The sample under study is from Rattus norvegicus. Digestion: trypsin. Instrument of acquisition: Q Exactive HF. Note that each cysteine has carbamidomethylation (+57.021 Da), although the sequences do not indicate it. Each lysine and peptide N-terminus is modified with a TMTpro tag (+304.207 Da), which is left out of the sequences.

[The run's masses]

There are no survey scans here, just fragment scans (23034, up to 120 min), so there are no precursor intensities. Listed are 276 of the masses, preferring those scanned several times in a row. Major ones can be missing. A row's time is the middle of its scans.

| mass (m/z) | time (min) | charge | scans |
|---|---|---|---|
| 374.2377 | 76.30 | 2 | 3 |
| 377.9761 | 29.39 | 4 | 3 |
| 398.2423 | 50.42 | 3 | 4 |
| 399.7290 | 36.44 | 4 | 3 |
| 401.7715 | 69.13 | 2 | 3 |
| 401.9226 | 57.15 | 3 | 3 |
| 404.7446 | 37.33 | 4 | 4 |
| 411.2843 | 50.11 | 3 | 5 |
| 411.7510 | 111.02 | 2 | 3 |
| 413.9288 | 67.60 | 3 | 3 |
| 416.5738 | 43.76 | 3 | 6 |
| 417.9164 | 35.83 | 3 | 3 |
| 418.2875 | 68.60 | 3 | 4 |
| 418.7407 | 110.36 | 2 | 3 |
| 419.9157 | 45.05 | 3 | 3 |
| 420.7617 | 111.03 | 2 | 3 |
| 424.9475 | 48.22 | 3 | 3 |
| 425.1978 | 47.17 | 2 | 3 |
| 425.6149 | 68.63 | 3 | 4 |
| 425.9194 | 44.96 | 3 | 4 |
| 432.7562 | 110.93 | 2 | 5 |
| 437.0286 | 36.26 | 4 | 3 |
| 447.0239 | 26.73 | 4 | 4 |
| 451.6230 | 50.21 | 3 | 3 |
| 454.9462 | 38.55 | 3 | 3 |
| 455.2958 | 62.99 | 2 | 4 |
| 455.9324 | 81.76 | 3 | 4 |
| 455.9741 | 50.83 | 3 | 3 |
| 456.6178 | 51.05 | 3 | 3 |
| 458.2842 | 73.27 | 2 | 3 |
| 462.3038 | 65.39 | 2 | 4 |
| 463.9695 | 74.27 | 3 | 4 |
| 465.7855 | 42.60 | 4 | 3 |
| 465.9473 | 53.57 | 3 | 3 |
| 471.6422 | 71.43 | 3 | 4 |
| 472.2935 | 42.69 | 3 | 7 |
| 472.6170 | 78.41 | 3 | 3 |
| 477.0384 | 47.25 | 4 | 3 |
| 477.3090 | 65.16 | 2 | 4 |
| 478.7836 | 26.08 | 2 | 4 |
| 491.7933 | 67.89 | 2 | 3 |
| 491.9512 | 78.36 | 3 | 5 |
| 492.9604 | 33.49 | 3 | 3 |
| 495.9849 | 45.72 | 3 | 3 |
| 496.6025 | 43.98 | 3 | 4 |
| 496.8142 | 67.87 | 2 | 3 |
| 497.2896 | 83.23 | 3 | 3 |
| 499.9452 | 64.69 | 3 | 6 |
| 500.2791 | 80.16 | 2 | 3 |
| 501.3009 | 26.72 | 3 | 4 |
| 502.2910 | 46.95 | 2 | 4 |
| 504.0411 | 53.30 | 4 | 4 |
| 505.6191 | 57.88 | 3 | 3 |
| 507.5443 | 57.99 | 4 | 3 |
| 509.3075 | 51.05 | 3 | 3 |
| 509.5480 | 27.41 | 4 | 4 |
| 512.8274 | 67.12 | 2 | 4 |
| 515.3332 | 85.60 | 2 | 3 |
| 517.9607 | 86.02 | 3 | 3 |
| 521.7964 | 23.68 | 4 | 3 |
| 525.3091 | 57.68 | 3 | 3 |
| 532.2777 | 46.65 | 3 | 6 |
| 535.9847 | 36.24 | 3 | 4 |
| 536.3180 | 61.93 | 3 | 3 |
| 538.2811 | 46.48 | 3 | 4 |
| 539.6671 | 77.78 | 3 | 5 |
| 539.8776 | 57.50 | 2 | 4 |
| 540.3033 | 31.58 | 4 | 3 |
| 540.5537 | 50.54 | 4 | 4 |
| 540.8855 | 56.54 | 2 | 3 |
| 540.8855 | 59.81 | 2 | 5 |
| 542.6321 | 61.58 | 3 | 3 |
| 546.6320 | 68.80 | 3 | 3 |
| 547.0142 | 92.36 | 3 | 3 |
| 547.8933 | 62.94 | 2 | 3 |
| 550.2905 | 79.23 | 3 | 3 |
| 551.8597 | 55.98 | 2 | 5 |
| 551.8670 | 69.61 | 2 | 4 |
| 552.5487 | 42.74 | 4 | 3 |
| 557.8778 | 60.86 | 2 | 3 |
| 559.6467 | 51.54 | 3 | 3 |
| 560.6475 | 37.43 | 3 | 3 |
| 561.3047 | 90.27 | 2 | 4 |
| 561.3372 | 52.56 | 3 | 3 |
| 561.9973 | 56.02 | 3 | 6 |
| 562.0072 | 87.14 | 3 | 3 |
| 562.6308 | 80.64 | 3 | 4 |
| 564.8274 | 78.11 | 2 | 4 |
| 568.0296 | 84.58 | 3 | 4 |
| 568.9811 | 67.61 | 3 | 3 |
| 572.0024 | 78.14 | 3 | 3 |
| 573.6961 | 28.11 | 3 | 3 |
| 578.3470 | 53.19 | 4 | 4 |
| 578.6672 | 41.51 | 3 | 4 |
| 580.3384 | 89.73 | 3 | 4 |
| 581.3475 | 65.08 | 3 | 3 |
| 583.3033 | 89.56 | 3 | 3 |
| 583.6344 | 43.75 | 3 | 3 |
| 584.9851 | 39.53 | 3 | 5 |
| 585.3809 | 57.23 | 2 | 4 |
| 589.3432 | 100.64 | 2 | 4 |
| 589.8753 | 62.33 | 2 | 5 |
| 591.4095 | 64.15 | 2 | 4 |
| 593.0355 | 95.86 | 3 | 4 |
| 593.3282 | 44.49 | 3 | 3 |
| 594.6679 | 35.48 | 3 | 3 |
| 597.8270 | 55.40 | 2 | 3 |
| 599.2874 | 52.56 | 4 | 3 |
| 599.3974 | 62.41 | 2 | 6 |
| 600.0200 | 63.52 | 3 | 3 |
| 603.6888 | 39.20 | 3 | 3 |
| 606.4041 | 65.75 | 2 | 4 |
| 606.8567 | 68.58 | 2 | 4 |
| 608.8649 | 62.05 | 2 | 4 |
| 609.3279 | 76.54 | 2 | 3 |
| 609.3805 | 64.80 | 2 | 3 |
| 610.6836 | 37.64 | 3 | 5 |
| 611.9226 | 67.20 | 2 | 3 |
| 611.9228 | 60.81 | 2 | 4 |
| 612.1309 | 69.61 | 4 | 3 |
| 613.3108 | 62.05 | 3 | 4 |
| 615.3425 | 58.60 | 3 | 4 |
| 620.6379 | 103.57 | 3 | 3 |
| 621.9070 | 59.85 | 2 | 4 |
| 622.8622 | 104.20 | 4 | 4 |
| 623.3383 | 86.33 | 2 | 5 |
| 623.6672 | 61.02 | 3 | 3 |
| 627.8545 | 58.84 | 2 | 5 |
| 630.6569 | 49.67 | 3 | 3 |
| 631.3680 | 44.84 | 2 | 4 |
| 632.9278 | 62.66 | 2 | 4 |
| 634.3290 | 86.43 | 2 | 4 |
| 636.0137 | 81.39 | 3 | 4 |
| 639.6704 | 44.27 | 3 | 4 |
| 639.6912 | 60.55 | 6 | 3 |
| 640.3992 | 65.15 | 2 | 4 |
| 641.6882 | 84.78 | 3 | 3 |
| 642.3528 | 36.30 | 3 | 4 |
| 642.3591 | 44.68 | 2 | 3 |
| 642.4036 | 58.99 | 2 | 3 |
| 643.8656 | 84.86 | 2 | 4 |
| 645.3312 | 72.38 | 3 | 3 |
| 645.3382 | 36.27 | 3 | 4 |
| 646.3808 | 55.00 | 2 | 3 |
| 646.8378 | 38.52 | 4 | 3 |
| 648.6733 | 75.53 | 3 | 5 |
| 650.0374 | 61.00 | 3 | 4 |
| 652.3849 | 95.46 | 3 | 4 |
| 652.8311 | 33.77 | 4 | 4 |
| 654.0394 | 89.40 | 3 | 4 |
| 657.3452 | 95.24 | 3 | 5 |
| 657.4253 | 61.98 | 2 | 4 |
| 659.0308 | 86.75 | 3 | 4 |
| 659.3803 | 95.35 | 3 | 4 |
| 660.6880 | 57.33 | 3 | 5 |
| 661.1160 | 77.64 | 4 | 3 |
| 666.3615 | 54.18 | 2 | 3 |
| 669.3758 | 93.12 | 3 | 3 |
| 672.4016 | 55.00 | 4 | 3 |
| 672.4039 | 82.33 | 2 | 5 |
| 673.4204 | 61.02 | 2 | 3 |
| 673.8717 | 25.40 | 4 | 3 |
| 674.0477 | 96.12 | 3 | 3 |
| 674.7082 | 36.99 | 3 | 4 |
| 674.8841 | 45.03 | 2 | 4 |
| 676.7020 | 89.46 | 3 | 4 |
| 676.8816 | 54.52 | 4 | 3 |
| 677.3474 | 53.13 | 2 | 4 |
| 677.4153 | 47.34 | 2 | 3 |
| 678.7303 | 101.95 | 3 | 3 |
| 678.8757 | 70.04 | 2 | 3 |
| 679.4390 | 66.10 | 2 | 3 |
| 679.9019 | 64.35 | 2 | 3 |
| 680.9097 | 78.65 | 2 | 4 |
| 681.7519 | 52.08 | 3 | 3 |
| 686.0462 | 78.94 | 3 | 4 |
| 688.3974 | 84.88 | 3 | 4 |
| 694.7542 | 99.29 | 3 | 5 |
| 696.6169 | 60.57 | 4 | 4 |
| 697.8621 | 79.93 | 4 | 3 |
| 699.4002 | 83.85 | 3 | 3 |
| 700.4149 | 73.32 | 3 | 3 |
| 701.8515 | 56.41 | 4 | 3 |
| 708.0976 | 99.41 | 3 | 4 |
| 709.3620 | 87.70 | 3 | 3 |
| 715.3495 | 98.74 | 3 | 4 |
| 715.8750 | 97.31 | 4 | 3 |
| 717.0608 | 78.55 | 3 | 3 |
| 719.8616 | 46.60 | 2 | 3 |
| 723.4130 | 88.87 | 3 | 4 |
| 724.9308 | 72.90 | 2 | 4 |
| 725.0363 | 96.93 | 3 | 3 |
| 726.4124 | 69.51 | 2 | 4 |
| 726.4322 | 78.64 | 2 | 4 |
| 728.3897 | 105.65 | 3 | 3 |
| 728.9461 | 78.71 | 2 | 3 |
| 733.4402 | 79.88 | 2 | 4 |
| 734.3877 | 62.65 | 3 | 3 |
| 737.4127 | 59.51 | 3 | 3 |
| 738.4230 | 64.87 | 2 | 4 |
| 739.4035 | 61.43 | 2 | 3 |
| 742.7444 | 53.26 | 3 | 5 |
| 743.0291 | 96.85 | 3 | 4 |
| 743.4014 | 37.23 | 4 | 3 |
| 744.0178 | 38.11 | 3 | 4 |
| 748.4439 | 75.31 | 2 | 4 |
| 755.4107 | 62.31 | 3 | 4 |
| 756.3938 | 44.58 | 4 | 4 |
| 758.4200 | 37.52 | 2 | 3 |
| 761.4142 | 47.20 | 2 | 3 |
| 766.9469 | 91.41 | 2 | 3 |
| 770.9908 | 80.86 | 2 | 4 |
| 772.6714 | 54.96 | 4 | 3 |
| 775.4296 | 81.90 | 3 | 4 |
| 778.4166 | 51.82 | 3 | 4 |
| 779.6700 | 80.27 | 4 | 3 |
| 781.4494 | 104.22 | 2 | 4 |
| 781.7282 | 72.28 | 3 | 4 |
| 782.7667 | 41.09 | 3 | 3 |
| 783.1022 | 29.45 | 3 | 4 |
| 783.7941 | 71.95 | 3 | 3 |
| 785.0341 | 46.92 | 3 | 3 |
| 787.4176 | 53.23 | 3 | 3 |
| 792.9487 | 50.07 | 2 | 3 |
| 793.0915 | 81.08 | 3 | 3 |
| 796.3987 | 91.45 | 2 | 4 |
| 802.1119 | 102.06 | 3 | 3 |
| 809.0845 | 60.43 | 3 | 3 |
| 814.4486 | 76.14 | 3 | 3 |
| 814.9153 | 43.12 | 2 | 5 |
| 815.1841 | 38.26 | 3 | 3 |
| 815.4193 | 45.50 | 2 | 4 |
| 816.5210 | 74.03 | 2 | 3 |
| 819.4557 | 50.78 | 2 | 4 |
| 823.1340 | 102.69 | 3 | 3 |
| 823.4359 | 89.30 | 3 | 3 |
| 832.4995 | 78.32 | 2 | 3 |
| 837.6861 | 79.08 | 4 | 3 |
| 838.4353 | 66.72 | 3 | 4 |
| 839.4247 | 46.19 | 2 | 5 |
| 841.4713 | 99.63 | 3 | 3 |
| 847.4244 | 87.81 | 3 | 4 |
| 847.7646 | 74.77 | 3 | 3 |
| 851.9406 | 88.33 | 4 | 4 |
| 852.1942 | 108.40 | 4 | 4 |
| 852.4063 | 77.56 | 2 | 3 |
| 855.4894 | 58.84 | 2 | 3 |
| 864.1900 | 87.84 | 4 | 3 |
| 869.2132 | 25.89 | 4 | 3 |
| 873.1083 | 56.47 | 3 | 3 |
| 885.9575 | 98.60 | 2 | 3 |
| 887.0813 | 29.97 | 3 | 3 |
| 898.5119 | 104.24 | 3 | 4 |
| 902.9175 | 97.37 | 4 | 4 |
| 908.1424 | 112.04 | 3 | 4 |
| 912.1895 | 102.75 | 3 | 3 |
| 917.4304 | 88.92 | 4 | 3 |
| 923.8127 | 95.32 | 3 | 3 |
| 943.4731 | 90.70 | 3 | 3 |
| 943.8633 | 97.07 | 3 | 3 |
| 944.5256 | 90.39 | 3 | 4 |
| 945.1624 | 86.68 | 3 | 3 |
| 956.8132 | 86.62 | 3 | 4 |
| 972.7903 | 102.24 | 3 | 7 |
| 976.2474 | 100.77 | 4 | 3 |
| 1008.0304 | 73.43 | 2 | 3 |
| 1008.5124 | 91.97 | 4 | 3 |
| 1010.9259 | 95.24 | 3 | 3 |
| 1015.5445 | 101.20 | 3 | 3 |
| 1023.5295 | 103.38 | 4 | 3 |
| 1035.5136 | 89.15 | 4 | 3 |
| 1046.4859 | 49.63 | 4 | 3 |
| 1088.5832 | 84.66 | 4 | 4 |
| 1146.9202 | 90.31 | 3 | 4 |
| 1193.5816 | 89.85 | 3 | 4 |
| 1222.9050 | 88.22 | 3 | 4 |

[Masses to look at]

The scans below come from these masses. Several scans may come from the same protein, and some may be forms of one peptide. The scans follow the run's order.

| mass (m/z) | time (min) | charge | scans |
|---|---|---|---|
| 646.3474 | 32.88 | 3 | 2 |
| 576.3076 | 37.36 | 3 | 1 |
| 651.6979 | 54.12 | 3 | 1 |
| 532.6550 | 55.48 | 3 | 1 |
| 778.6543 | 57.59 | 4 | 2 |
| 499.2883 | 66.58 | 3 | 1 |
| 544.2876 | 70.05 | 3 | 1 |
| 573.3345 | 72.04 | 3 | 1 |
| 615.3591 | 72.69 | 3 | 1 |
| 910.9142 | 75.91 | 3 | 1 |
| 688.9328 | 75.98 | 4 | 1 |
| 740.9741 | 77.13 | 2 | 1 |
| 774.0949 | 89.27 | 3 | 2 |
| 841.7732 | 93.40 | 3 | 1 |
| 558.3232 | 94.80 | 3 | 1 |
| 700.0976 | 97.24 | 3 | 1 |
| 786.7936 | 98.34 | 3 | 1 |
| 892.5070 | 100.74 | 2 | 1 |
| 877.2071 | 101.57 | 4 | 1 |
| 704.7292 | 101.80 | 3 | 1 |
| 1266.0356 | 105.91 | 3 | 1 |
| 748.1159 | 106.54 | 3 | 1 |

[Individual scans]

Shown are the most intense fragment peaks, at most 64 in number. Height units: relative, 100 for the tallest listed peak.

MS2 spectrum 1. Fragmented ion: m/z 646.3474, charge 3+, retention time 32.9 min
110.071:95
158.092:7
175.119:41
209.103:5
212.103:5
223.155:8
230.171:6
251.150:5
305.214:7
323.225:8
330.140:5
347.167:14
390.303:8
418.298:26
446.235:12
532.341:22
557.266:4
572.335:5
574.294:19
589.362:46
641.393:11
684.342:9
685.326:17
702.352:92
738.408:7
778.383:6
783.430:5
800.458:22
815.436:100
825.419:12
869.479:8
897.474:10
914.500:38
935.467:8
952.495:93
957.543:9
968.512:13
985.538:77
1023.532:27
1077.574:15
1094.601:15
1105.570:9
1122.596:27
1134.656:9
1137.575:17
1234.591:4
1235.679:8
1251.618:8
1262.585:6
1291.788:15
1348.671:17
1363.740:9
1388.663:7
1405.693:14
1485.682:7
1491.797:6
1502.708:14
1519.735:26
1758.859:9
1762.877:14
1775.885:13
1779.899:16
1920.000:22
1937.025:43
What it could be: {"INGPNNAHIQQVGDR": "high, 99%"}
Protein: Clathrin heavy chain 1 (Cltc, P11442)
Explained peaks: 815.436 -> y7, 110.071 -> imm(H), 952.495 -> y8, 702.352 -> y6, 985.538 -> b7, 589.362 -> b3, 1937.025 -> precursor, 175.119 -> y1, 914.500 -> b6, 1023.532 -> y9, 1122.596 -> b8, 1519.735 -> y14, 418.298 -> b1, 532.341 -> b2, 800.458 -> b5, 574.294 -> y5, 1137.575 -> y10, 1348.671 -> y12, 685.326 -> y6-NH3, 1094.601 -> a8, 347.167 -> y3, 1502.708 -> y14-NH3, 1405.693 -> y13, 968.512 -> b7-NH3, 446.235 -> y4, 897.474 -> b6-NH3, 1363.740 -> b10, 1105.570 -> b8-NH3, 957.543 -> a7, 684.342 -> y6-H2O, 1235.679 -> b9, 223.155 -> internal HI-CO, 1251.618 -> y11, 935.467 -> y8-NH3, 390.303 -> a1, 158.092 -> y1-NH3, 305.214 -> tag ion, 1388.663 -> y13-NH3, 1491.797 -> b11, 251.150 -> internal HI, 209.103 -> internal AH, 572.335 -> b3-NH3, 783.430 -> b5-NH3, 330.140 -> y3-NH3, 212.103 -> internal PN, 1234.591 -> y11-NH3, 557.266 -> y5-NH3

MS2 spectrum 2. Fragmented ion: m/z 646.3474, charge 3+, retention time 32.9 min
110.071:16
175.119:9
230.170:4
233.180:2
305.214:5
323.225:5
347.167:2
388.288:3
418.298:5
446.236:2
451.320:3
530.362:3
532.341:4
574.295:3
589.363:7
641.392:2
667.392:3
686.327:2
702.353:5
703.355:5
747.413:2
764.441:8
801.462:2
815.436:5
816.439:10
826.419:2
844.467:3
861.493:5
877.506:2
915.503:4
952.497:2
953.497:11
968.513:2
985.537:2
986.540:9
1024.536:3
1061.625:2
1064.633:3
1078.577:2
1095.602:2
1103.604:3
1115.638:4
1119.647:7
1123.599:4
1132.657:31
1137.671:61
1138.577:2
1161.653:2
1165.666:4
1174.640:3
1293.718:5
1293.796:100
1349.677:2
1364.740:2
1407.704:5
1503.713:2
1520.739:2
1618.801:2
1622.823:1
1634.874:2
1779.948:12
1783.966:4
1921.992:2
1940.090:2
Same precursor as scan 1 and at about the same time. The peaks in common include that scan's b7, y1, y3, y4, y5, y6, y7 and y8.
What it could be: {"INGPNNAHIQQVGDR": "high, 99%"}
Protein: Clathrin heavy chain 1 (Cltc, P11442)
Explained peaks: 110.071 -> imm(H), 175.119 -> y1, 589.363 -> b3, 703.355 -> y13++, 815.436 -> y7, 418.298 -> b1, 305.214 -> tag ion, 702.353 -> y6, 532.341 -> b2, 574.295 -> y5, 347.167 -> y3, 952.497 -> y8, 985.537 -> b7, 968.513 -> b7-NH3, 446.236 -> y4

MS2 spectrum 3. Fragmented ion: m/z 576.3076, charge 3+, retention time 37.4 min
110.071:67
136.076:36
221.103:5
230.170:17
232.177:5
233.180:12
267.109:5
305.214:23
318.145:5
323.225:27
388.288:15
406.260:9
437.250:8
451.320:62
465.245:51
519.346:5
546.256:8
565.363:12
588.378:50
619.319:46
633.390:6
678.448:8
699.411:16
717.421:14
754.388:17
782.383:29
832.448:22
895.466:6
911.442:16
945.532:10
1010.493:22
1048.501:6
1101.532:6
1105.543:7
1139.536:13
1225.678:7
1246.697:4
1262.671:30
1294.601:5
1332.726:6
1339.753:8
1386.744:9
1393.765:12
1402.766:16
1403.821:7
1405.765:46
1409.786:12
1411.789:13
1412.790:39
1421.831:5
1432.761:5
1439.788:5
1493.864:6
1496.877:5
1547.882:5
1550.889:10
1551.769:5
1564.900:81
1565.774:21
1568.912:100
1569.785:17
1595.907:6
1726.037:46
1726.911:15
What it could be: {"CPGYLDEHK": "high, 99%"}
Protein: Vacuolar protein sorting 13 homolog A (Vps13a, A0A8I5ZVN0)
Explained peaks: 110.071 -> imm(H), 451.320 -> y1, 465.245 -> b1, 588.378 -> y2, 619.319 -> b3, 136.076 -> imm(Y), 1262.671 -> y8, 782.383 -> b4, 305.214 -> tag ion, 1010.493 -> b6, 832.448 -> y4, 754.388 -> a4, 699.411 -> y3-H2O, 1726.911 -> precursor, 717.421 -> y3, 1139.536 -> b7, 945.532 -> y5, 546.256 -> internal PGYLD, 437.250 -> a1, 895.466 -> b5, 318.145 -> internal PGY

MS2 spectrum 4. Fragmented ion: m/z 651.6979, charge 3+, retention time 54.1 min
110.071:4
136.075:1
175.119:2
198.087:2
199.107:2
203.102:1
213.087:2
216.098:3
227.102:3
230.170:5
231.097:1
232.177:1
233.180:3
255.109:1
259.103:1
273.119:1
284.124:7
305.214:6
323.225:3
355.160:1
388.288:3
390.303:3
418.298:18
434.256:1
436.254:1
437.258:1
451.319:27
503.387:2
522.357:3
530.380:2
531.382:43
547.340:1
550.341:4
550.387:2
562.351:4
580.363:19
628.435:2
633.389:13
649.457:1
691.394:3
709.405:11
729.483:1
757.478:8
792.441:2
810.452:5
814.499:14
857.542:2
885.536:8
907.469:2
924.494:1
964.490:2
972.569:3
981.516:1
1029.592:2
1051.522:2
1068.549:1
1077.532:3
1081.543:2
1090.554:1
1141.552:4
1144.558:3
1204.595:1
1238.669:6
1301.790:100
What it could be: {"IIPEGASGNTEEK": "high, 99%"}
Protein: G protein-coupled receptor associated sorting protein 2 (Gprasp2, D4A542)
Explained peaks: 531.382 -> b2, 451.319 -> y1, 580.363 -> y2, 418.298 -> b1, 814.499 -> b5, 709.405 -> y3, 757.478 -> b4, 885.536 -> b6, 284.124 -> internal PEG, 305.214 -> tag ion, 810.452 -> y4, 562.351 -> y2-H2O, 390.303 -> a1, 972.569 -> b7, 227.102 -> internal PE, 691.394 -> y3-H2O, 216.098 -> internal NT, 1029.592 -> b8, 792.441 -> y4-H2O, 907.469 -> y5-NH3, 964.490 -> y6-NH3, 213.087 -> internal TE-H2O, 857.542 -> a6, 1051.522 -> y7-NH3, 503.387 -> a2, 199.107 -> internal PE-CO, 198.087 -> internal NT-H2O, 628.435 -> b3, 981.516 -> y6, 355.160 -> internal PEGA, 259.103 -> internal SGN, 231.097 -> internal TE, 203.102 -> internal TE-CO, 924.494 -> y5, 273.119 -> internal GNT, 255.109 -> internal GNT-H2O, 1068.549 -> y7, 729.483 -> a4

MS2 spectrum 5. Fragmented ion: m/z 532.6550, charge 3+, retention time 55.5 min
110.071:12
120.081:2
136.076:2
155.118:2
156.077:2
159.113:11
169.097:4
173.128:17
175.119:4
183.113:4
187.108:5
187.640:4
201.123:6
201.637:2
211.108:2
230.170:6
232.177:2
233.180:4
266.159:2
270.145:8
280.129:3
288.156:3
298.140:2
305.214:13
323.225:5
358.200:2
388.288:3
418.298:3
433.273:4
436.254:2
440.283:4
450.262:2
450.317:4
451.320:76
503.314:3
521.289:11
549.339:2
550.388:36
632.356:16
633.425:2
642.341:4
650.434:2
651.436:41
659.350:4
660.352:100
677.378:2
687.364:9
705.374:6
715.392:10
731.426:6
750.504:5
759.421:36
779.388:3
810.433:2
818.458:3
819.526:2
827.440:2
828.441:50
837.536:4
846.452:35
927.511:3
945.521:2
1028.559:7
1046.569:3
What it could be: {"PEEVSVTVK": "high, 99%"}
Protein: Clathrin heavy chain 1 (Cltc, P11442)
Explained peaks: 660.352 -> b3, 451.320 -> y1, 828.441 -> b5-H2O, 651.436 -> y3, 759.421 -> b4, 550.388 -> y2, 846.452 -> b5, 173.128 -> internal VT-CO, 632.356 -> a3, 305.214 -> tag ion, 159.113 -> internal VS-CO, 270.145 -> internal SVT-H2O, 1028.559 -> b7-H2O, 201.123 -> internal VT, 731.426 -> a4, 750.504 -> y4, 187.108 -> internal VS, 183.113 -> internal VT-H2O, 642.341 -> b3-H2O, 837.536 -> y5, 169.097 -> internal VS-H2O, 288.156 -> internal SVT, 818.458 -> a5, 927.511 -> b6-H2O, 1046.569 -> b7, 503.314 -> a2, 945.521 -> b6, 633.425 -> y3-H2O, 819.526 -> y5-H2O

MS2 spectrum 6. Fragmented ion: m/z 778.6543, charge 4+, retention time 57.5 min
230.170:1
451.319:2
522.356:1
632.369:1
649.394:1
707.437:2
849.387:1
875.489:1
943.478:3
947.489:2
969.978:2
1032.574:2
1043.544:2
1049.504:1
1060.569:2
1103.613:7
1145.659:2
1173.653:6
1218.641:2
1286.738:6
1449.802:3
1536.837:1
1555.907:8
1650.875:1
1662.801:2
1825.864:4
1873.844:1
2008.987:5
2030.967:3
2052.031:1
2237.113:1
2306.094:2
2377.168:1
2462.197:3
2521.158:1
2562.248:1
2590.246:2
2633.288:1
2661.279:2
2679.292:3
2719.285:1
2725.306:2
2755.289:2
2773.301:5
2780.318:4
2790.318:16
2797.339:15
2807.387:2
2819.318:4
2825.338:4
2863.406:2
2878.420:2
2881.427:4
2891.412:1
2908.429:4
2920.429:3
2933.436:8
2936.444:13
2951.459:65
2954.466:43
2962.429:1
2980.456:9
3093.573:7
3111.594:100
What it could be: {"TSRPENAIIYSNNEDFQVGQAK + a sodium ion in place of a proton (+21.982 Da) (site open)": "low, 40%"}
Protein: Transketolase (Tkt, P50137), if the peptide is right
Explained peaks: 3111.594 -> precursor, 1173.653 -> b8, 1286.738 -> b9, 1825.864 -> y13, 1449.802 -> b10, 2462.197 -> b19, 2030.967 -> b15, 1043.544 -> b7-NH3, 1662.801 -> y12, 947.489 -> b14++, 451.319 -> y1, 2306.094 -> b17, 1145.659 -> a8, 2590.246 -> b20, 1060.569 -> b7, 707.437 -> y4, 1218.641 -> y8, 969.978 -> y14++, 2661.279 -> b21, 1032.574 -> a7, 649.394 -> b3, 875.489 -> b5, 2562.248 -> a20, 632.369 -> b3-NH3, 2633.288 -> a21, 522.356 -> y2, 1536.837 -> b11, 2052.031 -> y15, 2237.113 -> y17, 1650.875 -> b12

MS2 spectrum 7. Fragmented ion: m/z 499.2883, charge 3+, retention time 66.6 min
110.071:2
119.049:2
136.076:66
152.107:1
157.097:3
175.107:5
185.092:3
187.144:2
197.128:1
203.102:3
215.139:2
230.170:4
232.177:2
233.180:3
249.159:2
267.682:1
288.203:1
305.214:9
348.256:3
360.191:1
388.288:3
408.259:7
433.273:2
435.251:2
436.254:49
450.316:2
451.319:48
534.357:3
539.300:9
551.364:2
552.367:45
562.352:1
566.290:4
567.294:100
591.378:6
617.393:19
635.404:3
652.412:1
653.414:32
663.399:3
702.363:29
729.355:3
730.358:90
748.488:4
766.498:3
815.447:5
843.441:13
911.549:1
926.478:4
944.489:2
What it could be: {"MMYLTTK": "high, 99%"}
Protein: MAGUK p55 subfamily member 2 (Mpp2, D3ZAA9)
Explained peaks: 567.294 -> b2, 730.358 -> b3, 136.076 -> imm(Y), 436.254 -> b1, 451.319 -> y1, 552.367 -> y2, 653.414 -> y3, 702.363 -> a3, 843.441 -> b4, 539.300 -> a2, 305.214 -> tag ion, 408.259 -> a1, 175.107 -> internal TT-CO, 815.447 -> a4, 748.488 -> y4-H2O, 926.478 -> b5-H2O, 185.092 -> internal TT-H2O, 635.404 -> y3-H2O, 766.498 -> y4, 534.357 -> y2-H2O, 203.102 -> internal TT, 944.489 -> b5, 215.139 -> internal LT, 187.144 -> internal LT-CO, 197.128 -> internal LT-H2O, 267.682 -> y2-H2O++, 911.549 -> y5-H2O

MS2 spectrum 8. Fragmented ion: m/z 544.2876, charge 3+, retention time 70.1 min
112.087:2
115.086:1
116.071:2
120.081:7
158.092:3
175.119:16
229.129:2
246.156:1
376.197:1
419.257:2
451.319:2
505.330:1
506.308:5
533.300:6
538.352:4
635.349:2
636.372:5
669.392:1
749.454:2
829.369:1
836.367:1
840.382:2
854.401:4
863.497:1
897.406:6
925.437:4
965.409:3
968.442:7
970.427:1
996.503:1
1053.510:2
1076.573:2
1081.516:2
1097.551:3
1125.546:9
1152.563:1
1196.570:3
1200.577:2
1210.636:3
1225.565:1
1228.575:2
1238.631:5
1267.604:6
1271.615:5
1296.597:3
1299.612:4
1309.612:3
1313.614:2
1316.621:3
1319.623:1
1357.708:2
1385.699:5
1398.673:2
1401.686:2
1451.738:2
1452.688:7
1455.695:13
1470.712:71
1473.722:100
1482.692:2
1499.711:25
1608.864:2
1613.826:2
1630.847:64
What it could be: {"NNLAGAEELFAR plus a sodium ion in place of a proton (+21.982 Da), site not determined": "fairly high, 90%"}
Protein: Clathrin heavy chain 1 (Cltc, P11442)
Explained peaks: 1630.847 -> precursor, 175.119 -> y1, 1125.546 -> b8, 120.081 -> imm(F), 968.442 -> y9-NH3, 533.300 -> b2, 897.406 -> y8-NH3, 1238.631 -> b9, 506.308 -> y4, 1385.699 -> b10, 1097.551 -> a8, 158.092 -> y1-NH3, 1210.636 -> a9, 419.257 -> b1, 112.087 -> imm(R-NH3), 635.349 -> y5, 229.129 -> y2-NH3, 1357.708 -> a10, 840.382 -> y7-NH3, 246.156 -> y2, 996.503 -> b7, 376.197 -> y3-NH3

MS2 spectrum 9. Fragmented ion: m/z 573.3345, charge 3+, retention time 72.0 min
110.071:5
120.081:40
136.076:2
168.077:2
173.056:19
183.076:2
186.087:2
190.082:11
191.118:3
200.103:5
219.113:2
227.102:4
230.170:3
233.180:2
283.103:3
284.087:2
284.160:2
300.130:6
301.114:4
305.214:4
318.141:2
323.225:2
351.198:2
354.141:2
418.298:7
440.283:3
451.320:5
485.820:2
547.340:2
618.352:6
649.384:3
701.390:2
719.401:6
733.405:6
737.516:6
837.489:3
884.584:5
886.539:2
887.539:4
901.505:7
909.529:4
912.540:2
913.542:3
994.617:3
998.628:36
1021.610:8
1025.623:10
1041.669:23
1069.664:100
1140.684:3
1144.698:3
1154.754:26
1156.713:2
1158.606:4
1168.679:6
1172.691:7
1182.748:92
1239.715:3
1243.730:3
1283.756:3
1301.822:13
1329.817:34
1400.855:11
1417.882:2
What it could be: {"KFNALFAQGN": "high, 99%"}
Protein: Clathrin heavy chain 1 (Cltc, P11442)
Explained peaks: 1069.664 -> b4, 1182.748 -> b5, 120.081 -> imm(F), 998.628 -> b3, 1329.817 -> b6, 1154.754 -> a5, 1041.669 -> a4, 173.056 -> y2-NH3, 1301.822 -> a6, 190.082 -> y2, 1400.855 -> b7, 737.516 -> b1, 300.130 -> y3-H2O, 200.103 -> internal AQ, 884.584 -> b2, 301.114 -> y3-NH3, 305.214 -> tag ion, 191.118 -> internal FA-CO, 219.113 -> internal FA, 318.141 -> y3, 186.087 -> internal NA

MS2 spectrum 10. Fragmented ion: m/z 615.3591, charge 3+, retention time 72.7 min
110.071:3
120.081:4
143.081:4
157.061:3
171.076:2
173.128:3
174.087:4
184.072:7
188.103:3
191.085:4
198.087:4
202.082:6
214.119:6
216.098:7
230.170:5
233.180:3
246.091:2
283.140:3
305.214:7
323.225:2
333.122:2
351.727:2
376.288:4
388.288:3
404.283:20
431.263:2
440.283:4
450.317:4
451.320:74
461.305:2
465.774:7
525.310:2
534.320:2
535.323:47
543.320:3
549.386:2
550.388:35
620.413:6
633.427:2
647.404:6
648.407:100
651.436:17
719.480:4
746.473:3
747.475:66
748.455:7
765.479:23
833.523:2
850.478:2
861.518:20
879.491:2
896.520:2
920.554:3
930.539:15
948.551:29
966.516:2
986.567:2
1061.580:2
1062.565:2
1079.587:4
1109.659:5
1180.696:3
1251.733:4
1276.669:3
What it could be: {"VMLVNSMNTVK": "high, 99%"}
Protein: Vinculin (Vcl, P85972)
Explained peaks: 648.407 -> b3, 451.320 -> y1, 747.475 -> b4, 535.323 -> b2, 550.388 -> y2, 948.551 -> b6, 765.479 -> y4, 861.518 -> b5, 404.283 -> b1, 651.436 -> y3, 930.539 -> b6-H2O, 216.098 -> internal NT, 305.214 -> tag ion, 748.455 -> y4-NH3, 184.072 -> internal NS-H2O, 620.413 -> a3, 202.082 -> internal NS, 214.119 -> internal VN, 1079.587 -> b7, 719.480 -> a4, 198.087 -> internal NT-H2O, 376.288 -> a1, 174.087 -> internal NS-CO, 920.554 -> a6, 1276.669 -> b9-H2O, 188.103 -> internal NT-CO, 896.520 -> y5, 1061.580 -> b7-H2O, 246.091 -> internal MN, 633.427 -> y3-H2O, 833.523 -> a5, 333.122 -> internal NSM, 1062.565 -> b7-NH3, 966.516 -> y6-NH3, 879.491 -> y5-NH3

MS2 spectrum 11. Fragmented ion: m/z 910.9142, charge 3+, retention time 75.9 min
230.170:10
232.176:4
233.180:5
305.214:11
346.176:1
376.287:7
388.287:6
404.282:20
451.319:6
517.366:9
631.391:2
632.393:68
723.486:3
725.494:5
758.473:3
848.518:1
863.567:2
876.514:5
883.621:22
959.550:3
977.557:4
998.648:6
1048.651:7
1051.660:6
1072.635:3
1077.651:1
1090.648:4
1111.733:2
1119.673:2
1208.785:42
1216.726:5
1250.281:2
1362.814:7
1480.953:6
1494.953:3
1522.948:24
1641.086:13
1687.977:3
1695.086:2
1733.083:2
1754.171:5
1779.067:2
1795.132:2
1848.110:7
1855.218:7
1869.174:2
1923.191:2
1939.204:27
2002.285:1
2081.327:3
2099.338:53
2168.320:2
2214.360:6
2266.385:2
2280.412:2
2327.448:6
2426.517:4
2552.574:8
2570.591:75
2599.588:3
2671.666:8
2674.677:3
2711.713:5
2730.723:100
What it could be: {"VLDPFTIKPLDKK": "high, 99%"}
Protein: Transketolase (Tkt, P50137)
Explained peaks: 2730.723 -> precursor, 632.393 -> b3, 2099.338 -> y10, 1208.785 -> y5, 1522.948 -> b8, 883.621 -> y2, 404.282 -> b1, 1641.086 -> y6, 305.214 -> tag ion, 517.366 -> b2, 1848.110 -> b11, 1855.218 -> y8, 376.287 -> a1, 451.319 -> y1, 2327.448 -> y12, 998.648 -> y3, 2214.360 -> y11, 1754.171 -> y7, 876.514 -> b5, 977.557 -> b6, 1090.648 -> b7, 1494.953 -> a8, 2081.327 -> y10-H2O, 758.473 -> internal KPLD, 1072.635 -> b7-H2O, 959.550 -> b6-H2O, 2280.412 -> b12, 1733.083 -> b10, 1111.733 -> y4, 346.176 -> internal PFT, 848.518 -> a5, 2002.285 -> y9

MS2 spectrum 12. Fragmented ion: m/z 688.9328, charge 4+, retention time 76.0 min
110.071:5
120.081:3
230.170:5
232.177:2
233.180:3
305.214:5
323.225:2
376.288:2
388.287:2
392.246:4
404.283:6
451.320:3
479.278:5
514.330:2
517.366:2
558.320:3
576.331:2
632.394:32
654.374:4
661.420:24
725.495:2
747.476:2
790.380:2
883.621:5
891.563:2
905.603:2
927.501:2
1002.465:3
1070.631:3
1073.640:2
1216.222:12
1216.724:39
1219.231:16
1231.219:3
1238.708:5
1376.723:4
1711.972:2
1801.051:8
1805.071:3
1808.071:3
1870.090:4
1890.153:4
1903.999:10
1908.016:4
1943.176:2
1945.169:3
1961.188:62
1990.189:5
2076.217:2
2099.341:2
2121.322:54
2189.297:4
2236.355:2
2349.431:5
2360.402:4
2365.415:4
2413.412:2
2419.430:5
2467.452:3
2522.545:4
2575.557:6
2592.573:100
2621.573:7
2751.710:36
What it could be: {"VLDPFTIKPLDKK plus a sodium ion in place of a proton (+21.982 Da), site not determined": "low, 40%"}
Protein: Transketolase (Tkt, P50137), if the peptide is right
Explained peaks: 2121.322 -> y10, 632.394 -> b3, 404.283 -> b1, 305.214 -> tag ion, 883.621 -> y2, 2349.431 -> y12, 1870.090 -> b11, 451.320 -> y1, 120.081 -> imm(F), 2236.355 -> y11, 376.288 -> a1, 517.366 -> b2, 891.563 -> internal PFTIK

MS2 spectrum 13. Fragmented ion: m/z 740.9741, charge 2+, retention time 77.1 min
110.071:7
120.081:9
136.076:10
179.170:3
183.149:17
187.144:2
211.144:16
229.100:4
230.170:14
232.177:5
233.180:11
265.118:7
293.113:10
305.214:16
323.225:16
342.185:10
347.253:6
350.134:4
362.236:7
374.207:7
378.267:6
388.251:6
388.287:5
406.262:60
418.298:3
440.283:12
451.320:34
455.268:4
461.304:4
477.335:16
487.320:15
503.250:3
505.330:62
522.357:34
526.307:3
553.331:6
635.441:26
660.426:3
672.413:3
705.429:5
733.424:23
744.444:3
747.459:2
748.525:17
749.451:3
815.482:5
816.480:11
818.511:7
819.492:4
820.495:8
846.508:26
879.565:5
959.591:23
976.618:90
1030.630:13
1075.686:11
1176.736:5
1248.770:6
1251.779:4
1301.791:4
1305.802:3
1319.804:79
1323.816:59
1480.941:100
What it could be: {"TVPMLLAK": "high, 99%"}
Protein: Vacuolar protein sorting 13 homolog A (Vps13a, A0A8I5ZVN0)
Explained peaks: 1480.941 -> precursor, 976.618 -> y6, 505.330 -> b2, 406.262 -> b1, 522.357 -> y2, 451.320 -> y1, 846.508 -> b5, 635.441 -> y3, 733.424 -> b4, 959.591 -> b6, 748.525 -> y4, 477.335 -> a2, 305.214 -> tag ion, 487.320 -> b2-H2O, 1030.630 -> b7, 440.283 -> y5++, 1075.686 -> y7, 342.185 -> internal PML, 818.511 -> a5, 378.267 -> a1, 879.565 -> y5, 705.429 -> a4, 229.100 -> internal PM, 455.268 -> internal PMLL, 526.307 -> internal PMLLA

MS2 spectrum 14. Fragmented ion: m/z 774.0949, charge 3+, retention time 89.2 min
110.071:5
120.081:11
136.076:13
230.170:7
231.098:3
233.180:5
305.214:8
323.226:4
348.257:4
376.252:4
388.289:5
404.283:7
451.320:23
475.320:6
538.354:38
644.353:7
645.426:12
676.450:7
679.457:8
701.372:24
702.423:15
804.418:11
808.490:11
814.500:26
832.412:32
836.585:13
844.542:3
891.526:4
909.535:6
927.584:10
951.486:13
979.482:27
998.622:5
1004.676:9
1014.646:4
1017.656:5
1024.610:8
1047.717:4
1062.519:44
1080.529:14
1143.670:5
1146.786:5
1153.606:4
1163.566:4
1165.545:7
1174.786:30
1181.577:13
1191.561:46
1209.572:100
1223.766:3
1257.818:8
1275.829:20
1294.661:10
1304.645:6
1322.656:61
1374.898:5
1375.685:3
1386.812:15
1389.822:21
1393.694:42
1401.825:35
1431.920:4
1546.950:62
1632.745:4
What it could be: {"AHMGMFTELAILYSK": "high, 99%"}
Protein: Clathrin heavy chain 1 (Cltc, P11442)
Explained peaks: 1209.572 -> b8, 1322.656 -> b9, 1191.561 -> b8-H2O, 1062.519 -> b7-H2O, 1393.694 -> b10, 538.354 -> y2, 832.412 -> b5, 979.482 -> b6, 814.500 -> y4, 701.372 -> b4, 451.320 -> y1, 1080.529 -> b7, 136.076 -> imm(Y), 1181.577 -> a8, 951.486 -> a6, 804.418 -> a5, 120.081 -> imm(F), 1294.661 -> a9, 927.584 -> y5, 305.214 -> tag ion, 644.353 -> b3, 1304.645 -> b9-H2O, 110.071 -> imm(H), 998.622 -> y6, 376.252 -> b1, 348.257 -> a1, 1375.685 -> b10-H2O, 231.098 -> internal TE

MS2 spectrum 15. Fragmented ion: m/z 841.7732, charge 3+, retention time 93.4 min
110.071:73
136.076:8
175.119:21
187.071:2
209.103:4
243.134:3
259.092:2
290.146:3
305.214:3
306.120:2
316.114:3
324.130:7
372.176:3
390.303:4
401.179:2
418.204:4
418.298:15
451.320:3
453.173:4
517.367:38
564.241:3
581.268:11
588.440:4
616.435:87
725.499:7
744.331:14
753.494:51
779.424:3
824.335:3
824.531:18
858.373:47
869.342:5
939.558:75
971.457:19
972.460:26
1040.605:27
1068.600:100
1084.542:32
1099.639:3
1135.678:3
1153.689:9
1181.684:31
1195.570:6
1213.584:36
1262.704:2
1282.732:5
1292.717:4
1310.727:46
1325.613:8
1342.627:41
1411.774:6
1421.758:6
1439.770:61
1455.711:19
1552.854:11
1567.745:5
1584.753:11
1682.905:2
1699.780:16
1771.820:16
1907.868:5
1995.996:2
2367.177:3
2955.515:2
What it could be: {"IVVHADELEELINYYQDR": "high, 99%"}
Protein: Clathrin heavy chain 1 (Cltc, P11442)
Explained peaks: 1068.600 -> b7, 616.435 -> b3, 939.558 -> b6, 110.071 -> imm(H), 1439.770 -> b10, 753.494 -> b4, 858.373 -> y6, 1310.727 -> b9, 1342.627 -> y10, 517.367 -> b2, 1213.584 -> y9, 1084.542 -> y8, 1181.684 -> b8, 1040.605 -> a7, 175.119 -> y1, 1455.711 -> y11, 971.457 -> y7, 824.531 -> b5, 1699.780 -> y13, 418.298 -> b1, 744.331 -> y5, 1584.753 -> y12, 1552.854 -> b11, 581.268 -> y4, 1153.689 -> a8, 136.076 -> imm(Y), 324.130 -> internal HAD, 725.499 -> a4, 1411.774 -> a10, 1195.570 -> y9-H2O, 1421.758 -> b10-H2O, 1907.868 -> y15, 1282.732 -> a9, 588.440 -> a3, 209.103 -> internal HA, 418.204 -> y3, 453.173 -> internal HADE, 1292.717 -> b9-H2O, 390.303 -> a1, 372.176 -> internal ELE, 564.241 -> y4-NH3, 316.114 -> internal ADE, 305.214 -> tag ion, 243.134 -> internal EL, 290.146 -> y2, 401.179 -> y3-NH3, 259.092 -> internal EE, 187.071 -> internal AD

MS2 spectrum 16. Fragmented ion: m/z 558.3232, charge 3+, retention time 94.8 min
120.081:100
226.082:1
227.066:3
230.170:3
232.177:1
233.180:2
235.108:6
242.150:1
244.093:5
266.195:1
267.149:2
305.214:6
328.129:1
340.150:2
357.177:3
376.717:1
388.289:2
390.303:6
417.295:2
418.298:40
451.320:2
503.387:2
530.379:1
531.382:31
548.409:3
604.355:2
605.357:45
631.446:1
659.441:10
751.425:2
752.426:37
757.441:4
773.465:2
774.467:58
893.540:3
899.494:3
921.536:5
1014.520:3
What it could be: {"LLENPASALGDIR": "low, 45%"}
Protein: Cartilage intermediate layer protein 2 (Cilp2, D3ZE05), if the peptide is right
Explained peaks: 774.467 -> b4, 418.298 -> b1, 531.382 -> b2, 390.303 -> a1, 305.214 -> tag ion, 757.441 -> b4-NH3, 899.494 -> y9, 357.177 -> internal LEN, 503.387 -> a2, 242.150 -> internal ALG

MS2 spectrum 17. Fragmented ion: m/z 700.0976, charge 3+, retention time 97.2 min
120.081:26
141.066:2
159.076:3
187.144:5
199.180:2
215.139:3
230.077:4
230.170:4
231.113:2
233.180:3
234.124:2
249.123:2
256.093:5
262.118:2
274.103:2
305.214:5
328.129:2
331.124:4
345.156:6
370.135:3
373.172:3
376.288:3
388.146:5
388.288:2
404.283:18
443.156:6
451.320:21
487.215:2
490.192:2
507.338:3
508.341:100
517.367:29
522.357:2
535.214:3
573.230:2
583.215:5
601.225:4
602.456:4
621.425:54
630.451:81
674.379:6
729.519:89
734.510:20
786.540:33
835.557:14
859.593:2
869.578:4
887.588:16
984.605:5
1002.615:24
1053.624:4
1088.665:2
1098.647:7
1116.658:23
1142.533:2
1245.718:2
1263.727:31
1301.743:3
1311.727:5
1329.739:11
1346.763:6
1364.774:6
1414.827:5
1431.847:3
What it could be: {"VLLVGTDNFTLLGK": "high, 99%"}
Protein: Large ribosomal subunit protein bL21m (Mrpl21, A0A8I5ZYV7)
Explained peaks: 508.341 -> y2, 729.519 -> b4, 630.451 -> b3, 621.425 -> y3, 786.540 -> b5, 1263.727 -> b9, 517.367 -> b2, 120.081 -> imm(F), 1002.615 -> b7, 1116.658 -> b8, 451.320 -> y1, 734.510 -> y4, 404.283 -> b1, 887.588 -> b6, 835.557 -> y5, 1098.647 -> b8-H2O, 1346.763 -> b10-H2O, 1364.774 -> b10, 984.605 -> b7-H2O, 388.146 -> internal GTDN, 256.093 -> internal GTD-H2O, 305.214 -> tag ion, 187.144 -> internal TL-CO, 869.578 -> b6-H2O, 331.124 -> internal TDN, 230.077 -> internal DN, 602.456 -> a3, 376.288 -> a1, 373.172 -> internal VGTD, 215.139 -> internal TL, 159.076 -> internal GT, 859.593 -> a6, 262.118 -> internal NF, 231.113 -> internal FT-H2O, 1088.665 -> a8, 274.103 -> internal GTD, 1245.718 -> b9-H2O, 234.124 -> internal NF-CO, 249.123 -> internal FT, 141.066 -> internal GT-H2O

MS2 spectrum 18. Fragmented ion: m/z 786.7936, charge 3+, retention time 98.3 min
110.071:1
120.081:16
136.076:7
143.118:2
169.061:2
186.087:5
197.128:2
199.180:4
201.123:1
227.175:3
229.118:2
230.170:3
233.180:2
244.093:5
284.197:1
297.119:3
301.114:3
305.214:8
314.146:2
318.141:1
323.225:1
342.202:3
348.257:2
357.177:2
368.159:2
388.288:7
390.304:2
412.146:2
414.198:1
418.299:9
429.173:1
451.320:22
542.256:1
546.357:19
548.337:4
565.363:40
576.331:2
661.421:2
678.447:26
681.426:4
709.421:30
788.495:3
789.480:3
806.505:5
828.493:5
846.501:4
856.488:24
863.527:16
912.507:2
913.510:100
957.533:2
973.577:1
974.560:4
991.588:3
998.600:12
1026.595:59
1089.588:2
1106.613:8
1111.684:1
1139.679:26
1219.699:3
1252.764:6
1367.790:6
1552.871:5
What it could be: {"LQYFGILLDQGQLNK": "high, 99%"}
Protein: Clathrin heavy chain 1 (Cltc, P11442)
Explained peaks: 913.510 -> b5, 1026.595 -> b6, 565.363 -> y2, 709.421 -> b3, 678.447 -> y3, 1139.679 -> b7, 856.488 -> b4, 451.320 -> y1, 546.357 -> b2, 863.527 -> y5, 120.081 -> imm(F), 998.600 -> a6, 418.299 -> b1, 305.214 -> tag ion, 1106.613 -> y7, 136.076 -> imm(Y), 1367.790 -> b9, 1252.764 -> b8, 828.493 -> a4, 806.505 -> y4, 186.087 -> internal QG, 244.093 -> internal DQ, 1552.871 -> b11, 974.560 -> y6-NH3, 846.501 -> y5-NH3, 548.337 -> y2-NH3, 681.426 -> a3, 199.180 -> internal IL-CO, 991.588 -> y6, 789.480 -> y4-NH3, 227.175 -> internal IL, 342.202 -> internal LLD, 1219.699 -> y8, 301.114 -> internal DQG, 788.495 -> y4-H2O, 229.118 -> internal LD, 1089.588 -> y7-NH3, 390.304 -> a1, 357.177 -> internal LDQ, 314.146 -> internal QGQ, 661.421 -> y3-NH3, 368.159 -> internal YFG, 284.197 -> internal GIL, 414.198 -> internal LDQG, 429.173 -> internal DQGQ, 1111.684 -> a7, 201.123 -> internal LD-CO

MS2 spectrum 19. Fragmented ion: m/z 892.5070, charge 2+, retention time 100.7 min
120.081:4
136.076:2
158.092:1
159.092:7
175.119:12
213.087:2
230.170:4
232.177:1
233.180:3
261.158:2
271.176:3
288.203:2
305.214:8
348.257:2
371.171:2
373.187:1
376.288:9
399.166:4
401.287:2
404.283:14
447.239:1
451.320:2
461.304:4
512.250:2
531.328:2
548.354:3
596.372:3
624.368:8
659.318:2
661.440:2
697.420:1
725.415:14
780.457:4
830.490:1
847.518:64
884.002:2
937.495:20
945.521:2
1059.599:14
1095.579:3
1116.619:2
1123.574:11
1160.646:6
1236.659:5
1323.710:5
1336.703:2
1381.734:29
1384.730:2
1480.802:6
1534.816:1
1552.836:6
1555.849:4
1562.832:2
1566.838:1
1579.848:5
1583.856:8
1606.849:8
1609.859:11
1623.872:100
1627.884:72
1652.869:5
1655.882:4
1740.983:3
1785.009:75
What it could be: {"VGYTPDWIFLLR": "high, 99%"}
Protein: Clathrin heavy chain 1 (Cltc, P11442)
Explained peaks: 847.518 -> y6, 937.495 -> b6, 1059.599 -> y8, 404.283 -> b1, 725.415 -> b4, 175.119 -> y1, 1123.574 -> b7, 376.288 -> a1, 305.214 -> tag ion, 624.368 -> b3, 159.092 -> imm(W), 1160.646 -> y9, 1236.659 -> b8, 1323.710 -> y10, 461.304 -> b2, 120.081 -> imm(F), 399.166 -> internal PDW, 271.176 -> y2-NH3, 1095.579 -> a7, 596.372 -> a3, 548.354 -> y4, 288.203 -> y2, 512.250 -> internal PDWI, 531.328 -> y4-NH3, 659.318 -> internal PDWIF, 661.440 -> y5, 401.287 -> y3, 945.521 -> y7-NH3, 136.076 -> imm(Y), 158.092 -> y1-NH3, 697.420 -> a4, 447.239 -> internal WIF, 830.490 -> y6-NH3

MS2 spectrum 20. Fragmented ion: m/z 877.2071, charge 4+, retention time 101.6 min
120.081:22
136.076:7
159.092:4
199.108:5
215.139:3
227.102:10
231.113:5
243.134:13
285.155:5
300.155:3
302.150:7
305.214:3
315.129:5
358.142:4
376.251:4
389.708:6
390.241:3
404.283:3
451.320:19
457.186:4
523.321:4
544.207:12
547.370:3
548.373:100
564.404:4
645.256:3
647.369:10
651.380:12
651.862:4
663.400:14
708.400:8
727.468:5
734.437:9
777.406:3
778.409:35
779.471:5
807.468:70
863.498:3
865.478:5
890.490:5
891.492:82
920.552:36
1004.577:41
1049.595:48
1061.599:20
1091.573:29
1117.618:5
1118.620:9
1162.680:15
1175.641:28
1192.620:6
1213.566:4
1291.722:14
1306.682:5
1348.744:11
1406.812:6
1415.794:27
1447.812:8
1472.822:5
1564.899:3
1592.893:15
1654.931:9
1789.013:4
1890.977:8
What it could be: {"AFQGVLELEGVEGQELFYTPEMADPK": "high, 99%"}
Protein: Agrin (Agrn, P25304)
Explained peaks: 548.373 -> y2, 807.468 -> b5, 1049.595 -> b7, 920.552 -> b6, 1091.573 -> y7, 120.081 -> imm(F), 451.320 -> y1, 1162.680 -> b8, 663.400 -> y3, 1291.722 -> b9, 243.134 -> internal LE, 651.380 -> b3, 544.207 -> internal PEMAD, 1348.744 -> b10, 227.102 -> internal PE, 734.437 -> y4, 708.400 -> b4, 1890.977 -> b15, 1447.812 -> b11, 136.076 -> imm(Y), 1192.620 -> y8, 285.155 -> internal QGV, 315.129 -> internal EGQ, 779.471 -> a5, 865.478 -> y5, 199.108 -> internal TP, 358.142 -> internal PEM, 376.251 -> b1, 523.321 -> b2, 300.155 -> internal LEG, 305.214 -> tag ion, 215.139 -> internal LE-CO

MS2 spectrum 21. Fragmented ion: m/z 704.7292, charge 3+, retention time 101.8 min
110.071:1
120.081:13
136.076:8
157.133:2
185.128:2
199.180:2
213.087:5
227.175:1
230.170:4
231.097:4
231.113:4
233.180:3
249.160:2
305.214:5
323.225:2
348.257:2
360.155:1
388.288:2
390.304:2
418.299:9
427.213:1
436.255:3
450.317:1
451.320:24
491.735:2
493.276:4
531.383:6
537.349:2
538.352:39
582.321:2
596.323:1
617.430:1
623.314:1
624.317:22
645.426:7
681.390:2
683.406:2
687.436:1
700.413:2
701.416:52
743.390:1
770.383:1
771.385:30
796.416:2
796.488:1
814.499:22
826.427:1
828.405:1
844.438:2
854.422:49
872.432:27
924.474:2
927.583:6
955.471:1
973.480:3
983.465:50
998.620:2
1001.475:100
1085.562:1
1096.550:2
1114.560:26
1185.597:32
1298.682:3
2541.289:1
Relative to scan 14, this peptide measures about 208.10 Da lighter. Recurring here: that scan's y1, y2, y4, y5 and y6. Moved by the same mass: that scan's b3 to 436.255 (b1 here), b4 to 493.276 (b2 here), b5 to 624.317 (b3 here), b6 to 771.385 (b4 here), b7 to 872.432 (b5 here).
What it could be: {"MGMFTELAILYSK": "high, 99%"}
Protein: Clathrin heavy chain 1 (Cltc, P11442)
Explained peaks: 1001.475 -> b6, 701.416 -> y3, 983.465 -> b6-H2O, 854.422 -> b5-H2O, 538.352 -> y2, 1185.597 -> b8, 771.385 -> b4, 872.432 -> b5, 1114.560 -> b7, 451.320 -> y1, 814.499 -> y4, 624.317 -> b3, 120.081 -> imm(F), 136.076 -> imm(Y), 927.583 -> y5, 213.087 -> internal TE-H2O, 305.214 -> tag ion, 231.097 -> internal TE, 493.276 -> b2, 973.480 -> a6, 436.255 -> b1, 1298.682 -> b9, 683.406 -> y3-H2O, 157.133 -> internal LA-CO, 199.180 -> internal IL-CO, 998.620 -> y6, 185.128 -> internal LA, 844.438 -> a5, 1096.550 -> b7-H2O, 743.390 -> a4, 227.175 -> internal IL, 596.323 -> a3, 796.488 -> y4-H2O

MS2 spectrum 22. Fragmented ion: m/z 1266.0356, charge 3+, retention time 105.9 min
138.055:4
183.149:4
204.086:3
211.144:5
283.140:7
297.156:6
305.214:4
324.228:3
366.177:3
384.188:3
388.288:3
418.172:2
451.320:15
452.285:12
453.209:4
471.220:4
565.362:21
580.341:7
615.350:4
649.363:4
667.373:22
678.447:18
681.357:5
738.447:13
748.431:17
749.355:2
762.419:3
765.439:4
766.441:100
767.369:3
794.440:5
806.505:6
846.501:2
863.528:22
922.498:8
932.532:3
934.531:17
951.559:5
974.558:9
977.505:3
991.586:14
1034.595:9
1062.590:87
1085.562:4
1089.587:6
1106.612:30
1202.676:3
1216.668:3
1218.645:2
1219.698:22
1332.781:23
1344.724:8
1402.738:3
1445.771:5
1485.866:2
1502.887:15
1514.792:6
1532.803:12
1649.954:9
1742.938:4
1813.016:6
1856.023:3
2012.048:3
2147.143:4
Against scan 18, the neutral mass is about 1437.73 Da heavier. Recurring here: that scan's y1, y2, y3, y4, y5, y6, y7 and y8. Moved by the same mass: that scan's b1 to 1856.023 (b15 here), b3 to 2147.143 (b17 here).
What it could be: {"FQSVPAQPGQTSPLLQYFGILLDQGQLNK": "high, 99%"}
Protein: Clathrin heavy chain 1 (Cltc, P11442)
Explained peaks: 766.441 -> b4, 1062.590 -> b7, 1106.612 -> y7, 1332.781 -> y9, 863.528 -> y5, 667.373 -> b3, 1219.698 -> y8, 565.362 -> y2, 678.447 -> y3, 748.431 -> b4-H2O, 934.531 -> b6, 1502.887 -> y11, 451.320 -> y1, 991.586 -> y6, 738.447 -> a4, 1532.803 -> b12, 452.285 -> b1, 1649.954 -> y12, 1034.595 -> a7, 974.558 -> y6-NH3, 1344.724 -> b10, 580.341 -> b2, 283.140 -> internal QPG, 1514.792 -> b12-H2O, 1089.587 -> y7-NH3, 806.505 -> y4, 1813.016 -> y13, 297.156 -> internal PAQ, 1445.771 -> b11, 211.144 -> internal PL, 2147.143 -> b17, 615.350 -> internal PLLQY, 305.214 -> tag ion, 649.363 -> b3-H2O, 471.220 -> internal PGQTS, 183.149 -> internal PL-CO, 1742.938 -> b14, 384.188 -> internal PGQT, 324.228 -> internal PLL, 1216.668 -> b9, 1202.676 -> y8-NH3, 1856.023 -> b15, 762.419 -> internal PLLQYF, 846.501 -> y5-NH3, 1485.866 -> y11-NH3

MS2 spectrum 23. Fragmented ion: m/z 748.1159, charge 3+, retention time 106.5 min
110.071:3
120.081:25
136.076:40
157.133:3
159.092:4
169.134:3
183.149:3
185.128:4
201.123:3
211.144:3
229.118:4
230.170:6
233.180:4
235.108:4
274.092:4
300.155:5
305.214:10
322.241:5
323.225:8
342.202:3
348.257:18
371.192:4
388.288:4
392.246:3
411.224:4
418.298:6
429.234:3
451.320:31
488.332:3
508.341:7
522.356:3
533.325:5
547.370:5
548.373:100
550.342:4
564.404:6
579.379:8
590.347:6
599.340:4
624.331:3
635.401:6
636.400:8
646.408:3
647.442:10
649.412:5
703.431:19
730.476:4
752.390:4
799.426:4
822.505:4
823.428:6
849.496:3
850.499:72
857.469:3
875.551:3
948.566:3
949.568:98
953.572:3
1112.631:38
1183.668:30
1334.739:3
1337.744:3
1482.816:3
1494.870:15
What it could be: {"LDLGFVYALADLVPK": "high, 99%"}
Protein: Vacuolar protein sorting 13 homolog A (Vps13a, A0A8I5ZVN0)
Explained peaks: 548.373 -> y2, 949.568 -> b6, 850.499 -> b5, 136.076 -> imm(Y), 1112.631 -> b7, 451.320 -> y1, 1183.668 -> b8, 120.081 -> imm(F), 703.431 -> b4, 647.442 -> y3, 305.214 -> tag ion, 418.298 -> b1, 533.325 -> b2, 300.155 -> internal LAD, 185.128 -> internal AL, 229.118 -> internal DL, 235.108 -> internal YA, 822.505 -> a5, 371.192 -> internal ALAD, 646.408 -> b3, 1482.816 -> b11, 875.551 -> y5, 201.123 -> internal DL-CO, 157.133 -> internal AL-CO

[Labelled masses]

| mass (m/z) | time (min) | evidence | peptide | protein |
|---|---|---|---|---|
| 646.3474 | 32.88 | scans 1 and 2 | INGPNNAHIQQVGDR | Cltc |
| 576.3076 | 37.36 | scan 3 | CPGYLDEHK | Vps13a |
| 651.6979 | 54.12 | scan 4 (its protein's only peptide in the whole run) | IIPEGASGNTEEK | Gprasp2 (rests on one peptide) |
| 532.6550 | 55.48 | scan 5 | PEEVSVTVK | Cltc |
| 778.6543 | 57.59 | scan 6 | TSRPENAIIYSNNEDFQVGQAK with a sodium ion in place of a proton (+21.982 Da) (unlocalised) (only a guess) | Tkt, if the peptide is right |
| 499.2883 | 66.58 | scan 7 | MMYLTTK | Mpp2 |
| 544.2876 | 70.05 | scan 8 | NNLAGAEELFAR and a sodium ion in place of a proton (+21.982 Da), position not fixed by the fragments | Cltc |
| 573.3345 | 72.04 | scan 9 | KFNALFAQGN | Cltc |
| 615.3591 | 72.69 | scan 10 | VMLVNSMNTVK | Vcl |
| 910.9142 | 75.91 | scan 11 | VLDPFTIKPLDKK | Tkt |
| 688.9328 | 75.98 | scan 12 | VLDPFTIKPLDKK with a sodium ion in place of a proton (+21.982 Da) (unlocalised) (only a guess) | Tkt, if the peptide is right |
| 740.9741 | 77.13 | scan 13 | TVPMLLAK | Vps13a |
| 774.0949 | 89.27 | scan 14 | AHMGMFTELAILYSK | Cltc |
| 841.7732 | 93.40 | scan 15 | IVVHADELEELINYYQDR | Cltc |
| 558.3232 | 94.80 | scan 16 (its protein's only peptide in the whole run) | LLENPASALGDIR (only a guess) | Cilp2, if the peptide is right (rests on one peptide) |
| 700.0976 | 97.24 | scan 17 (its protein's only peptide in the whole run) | VLLVGTDNFTLLGK | Mrpl21 (rests on one peptide) |
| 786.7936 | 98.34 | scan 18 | LQYFGILLDQGQLNK | Cltc |
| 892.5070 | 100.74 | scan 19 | VGYTPDWIFLLR | Cltc |
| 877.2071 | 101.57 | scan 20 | AFQGVLELEGVEGQELFYTPEMADPK | Agrn |
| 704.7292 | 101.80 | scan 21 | MGMFTELAILYSK | Cltc |
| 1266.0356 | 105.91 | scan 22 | FQSVPAQPGQTSPLLQYFGILLDQGQLNK | Cltc |
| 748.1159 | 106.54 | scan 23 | LDLGFVYALADLVPK | Vps13a |

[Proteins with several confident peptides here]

- Scans 1, 2, 5, 8, 9, 14, 15, 18, 19, 21 and 22: 10 peptides of Clathrin heavy chain 1 (Cltc, P11442). These scans cover residues 355-376, 401-429, 508-519, 985-993, 1190-1204, 1276-1293 and 1312-1326 of its 1675 residues.
- Scans 3, 13 and 23: 3 peptides of Vacuolar protein sorting 13 homolog A (Vps13a, A0A8I5ZVN0). These scans cover residues 933-941, 1734-1741 and 3130-3144 of its 3456 residues.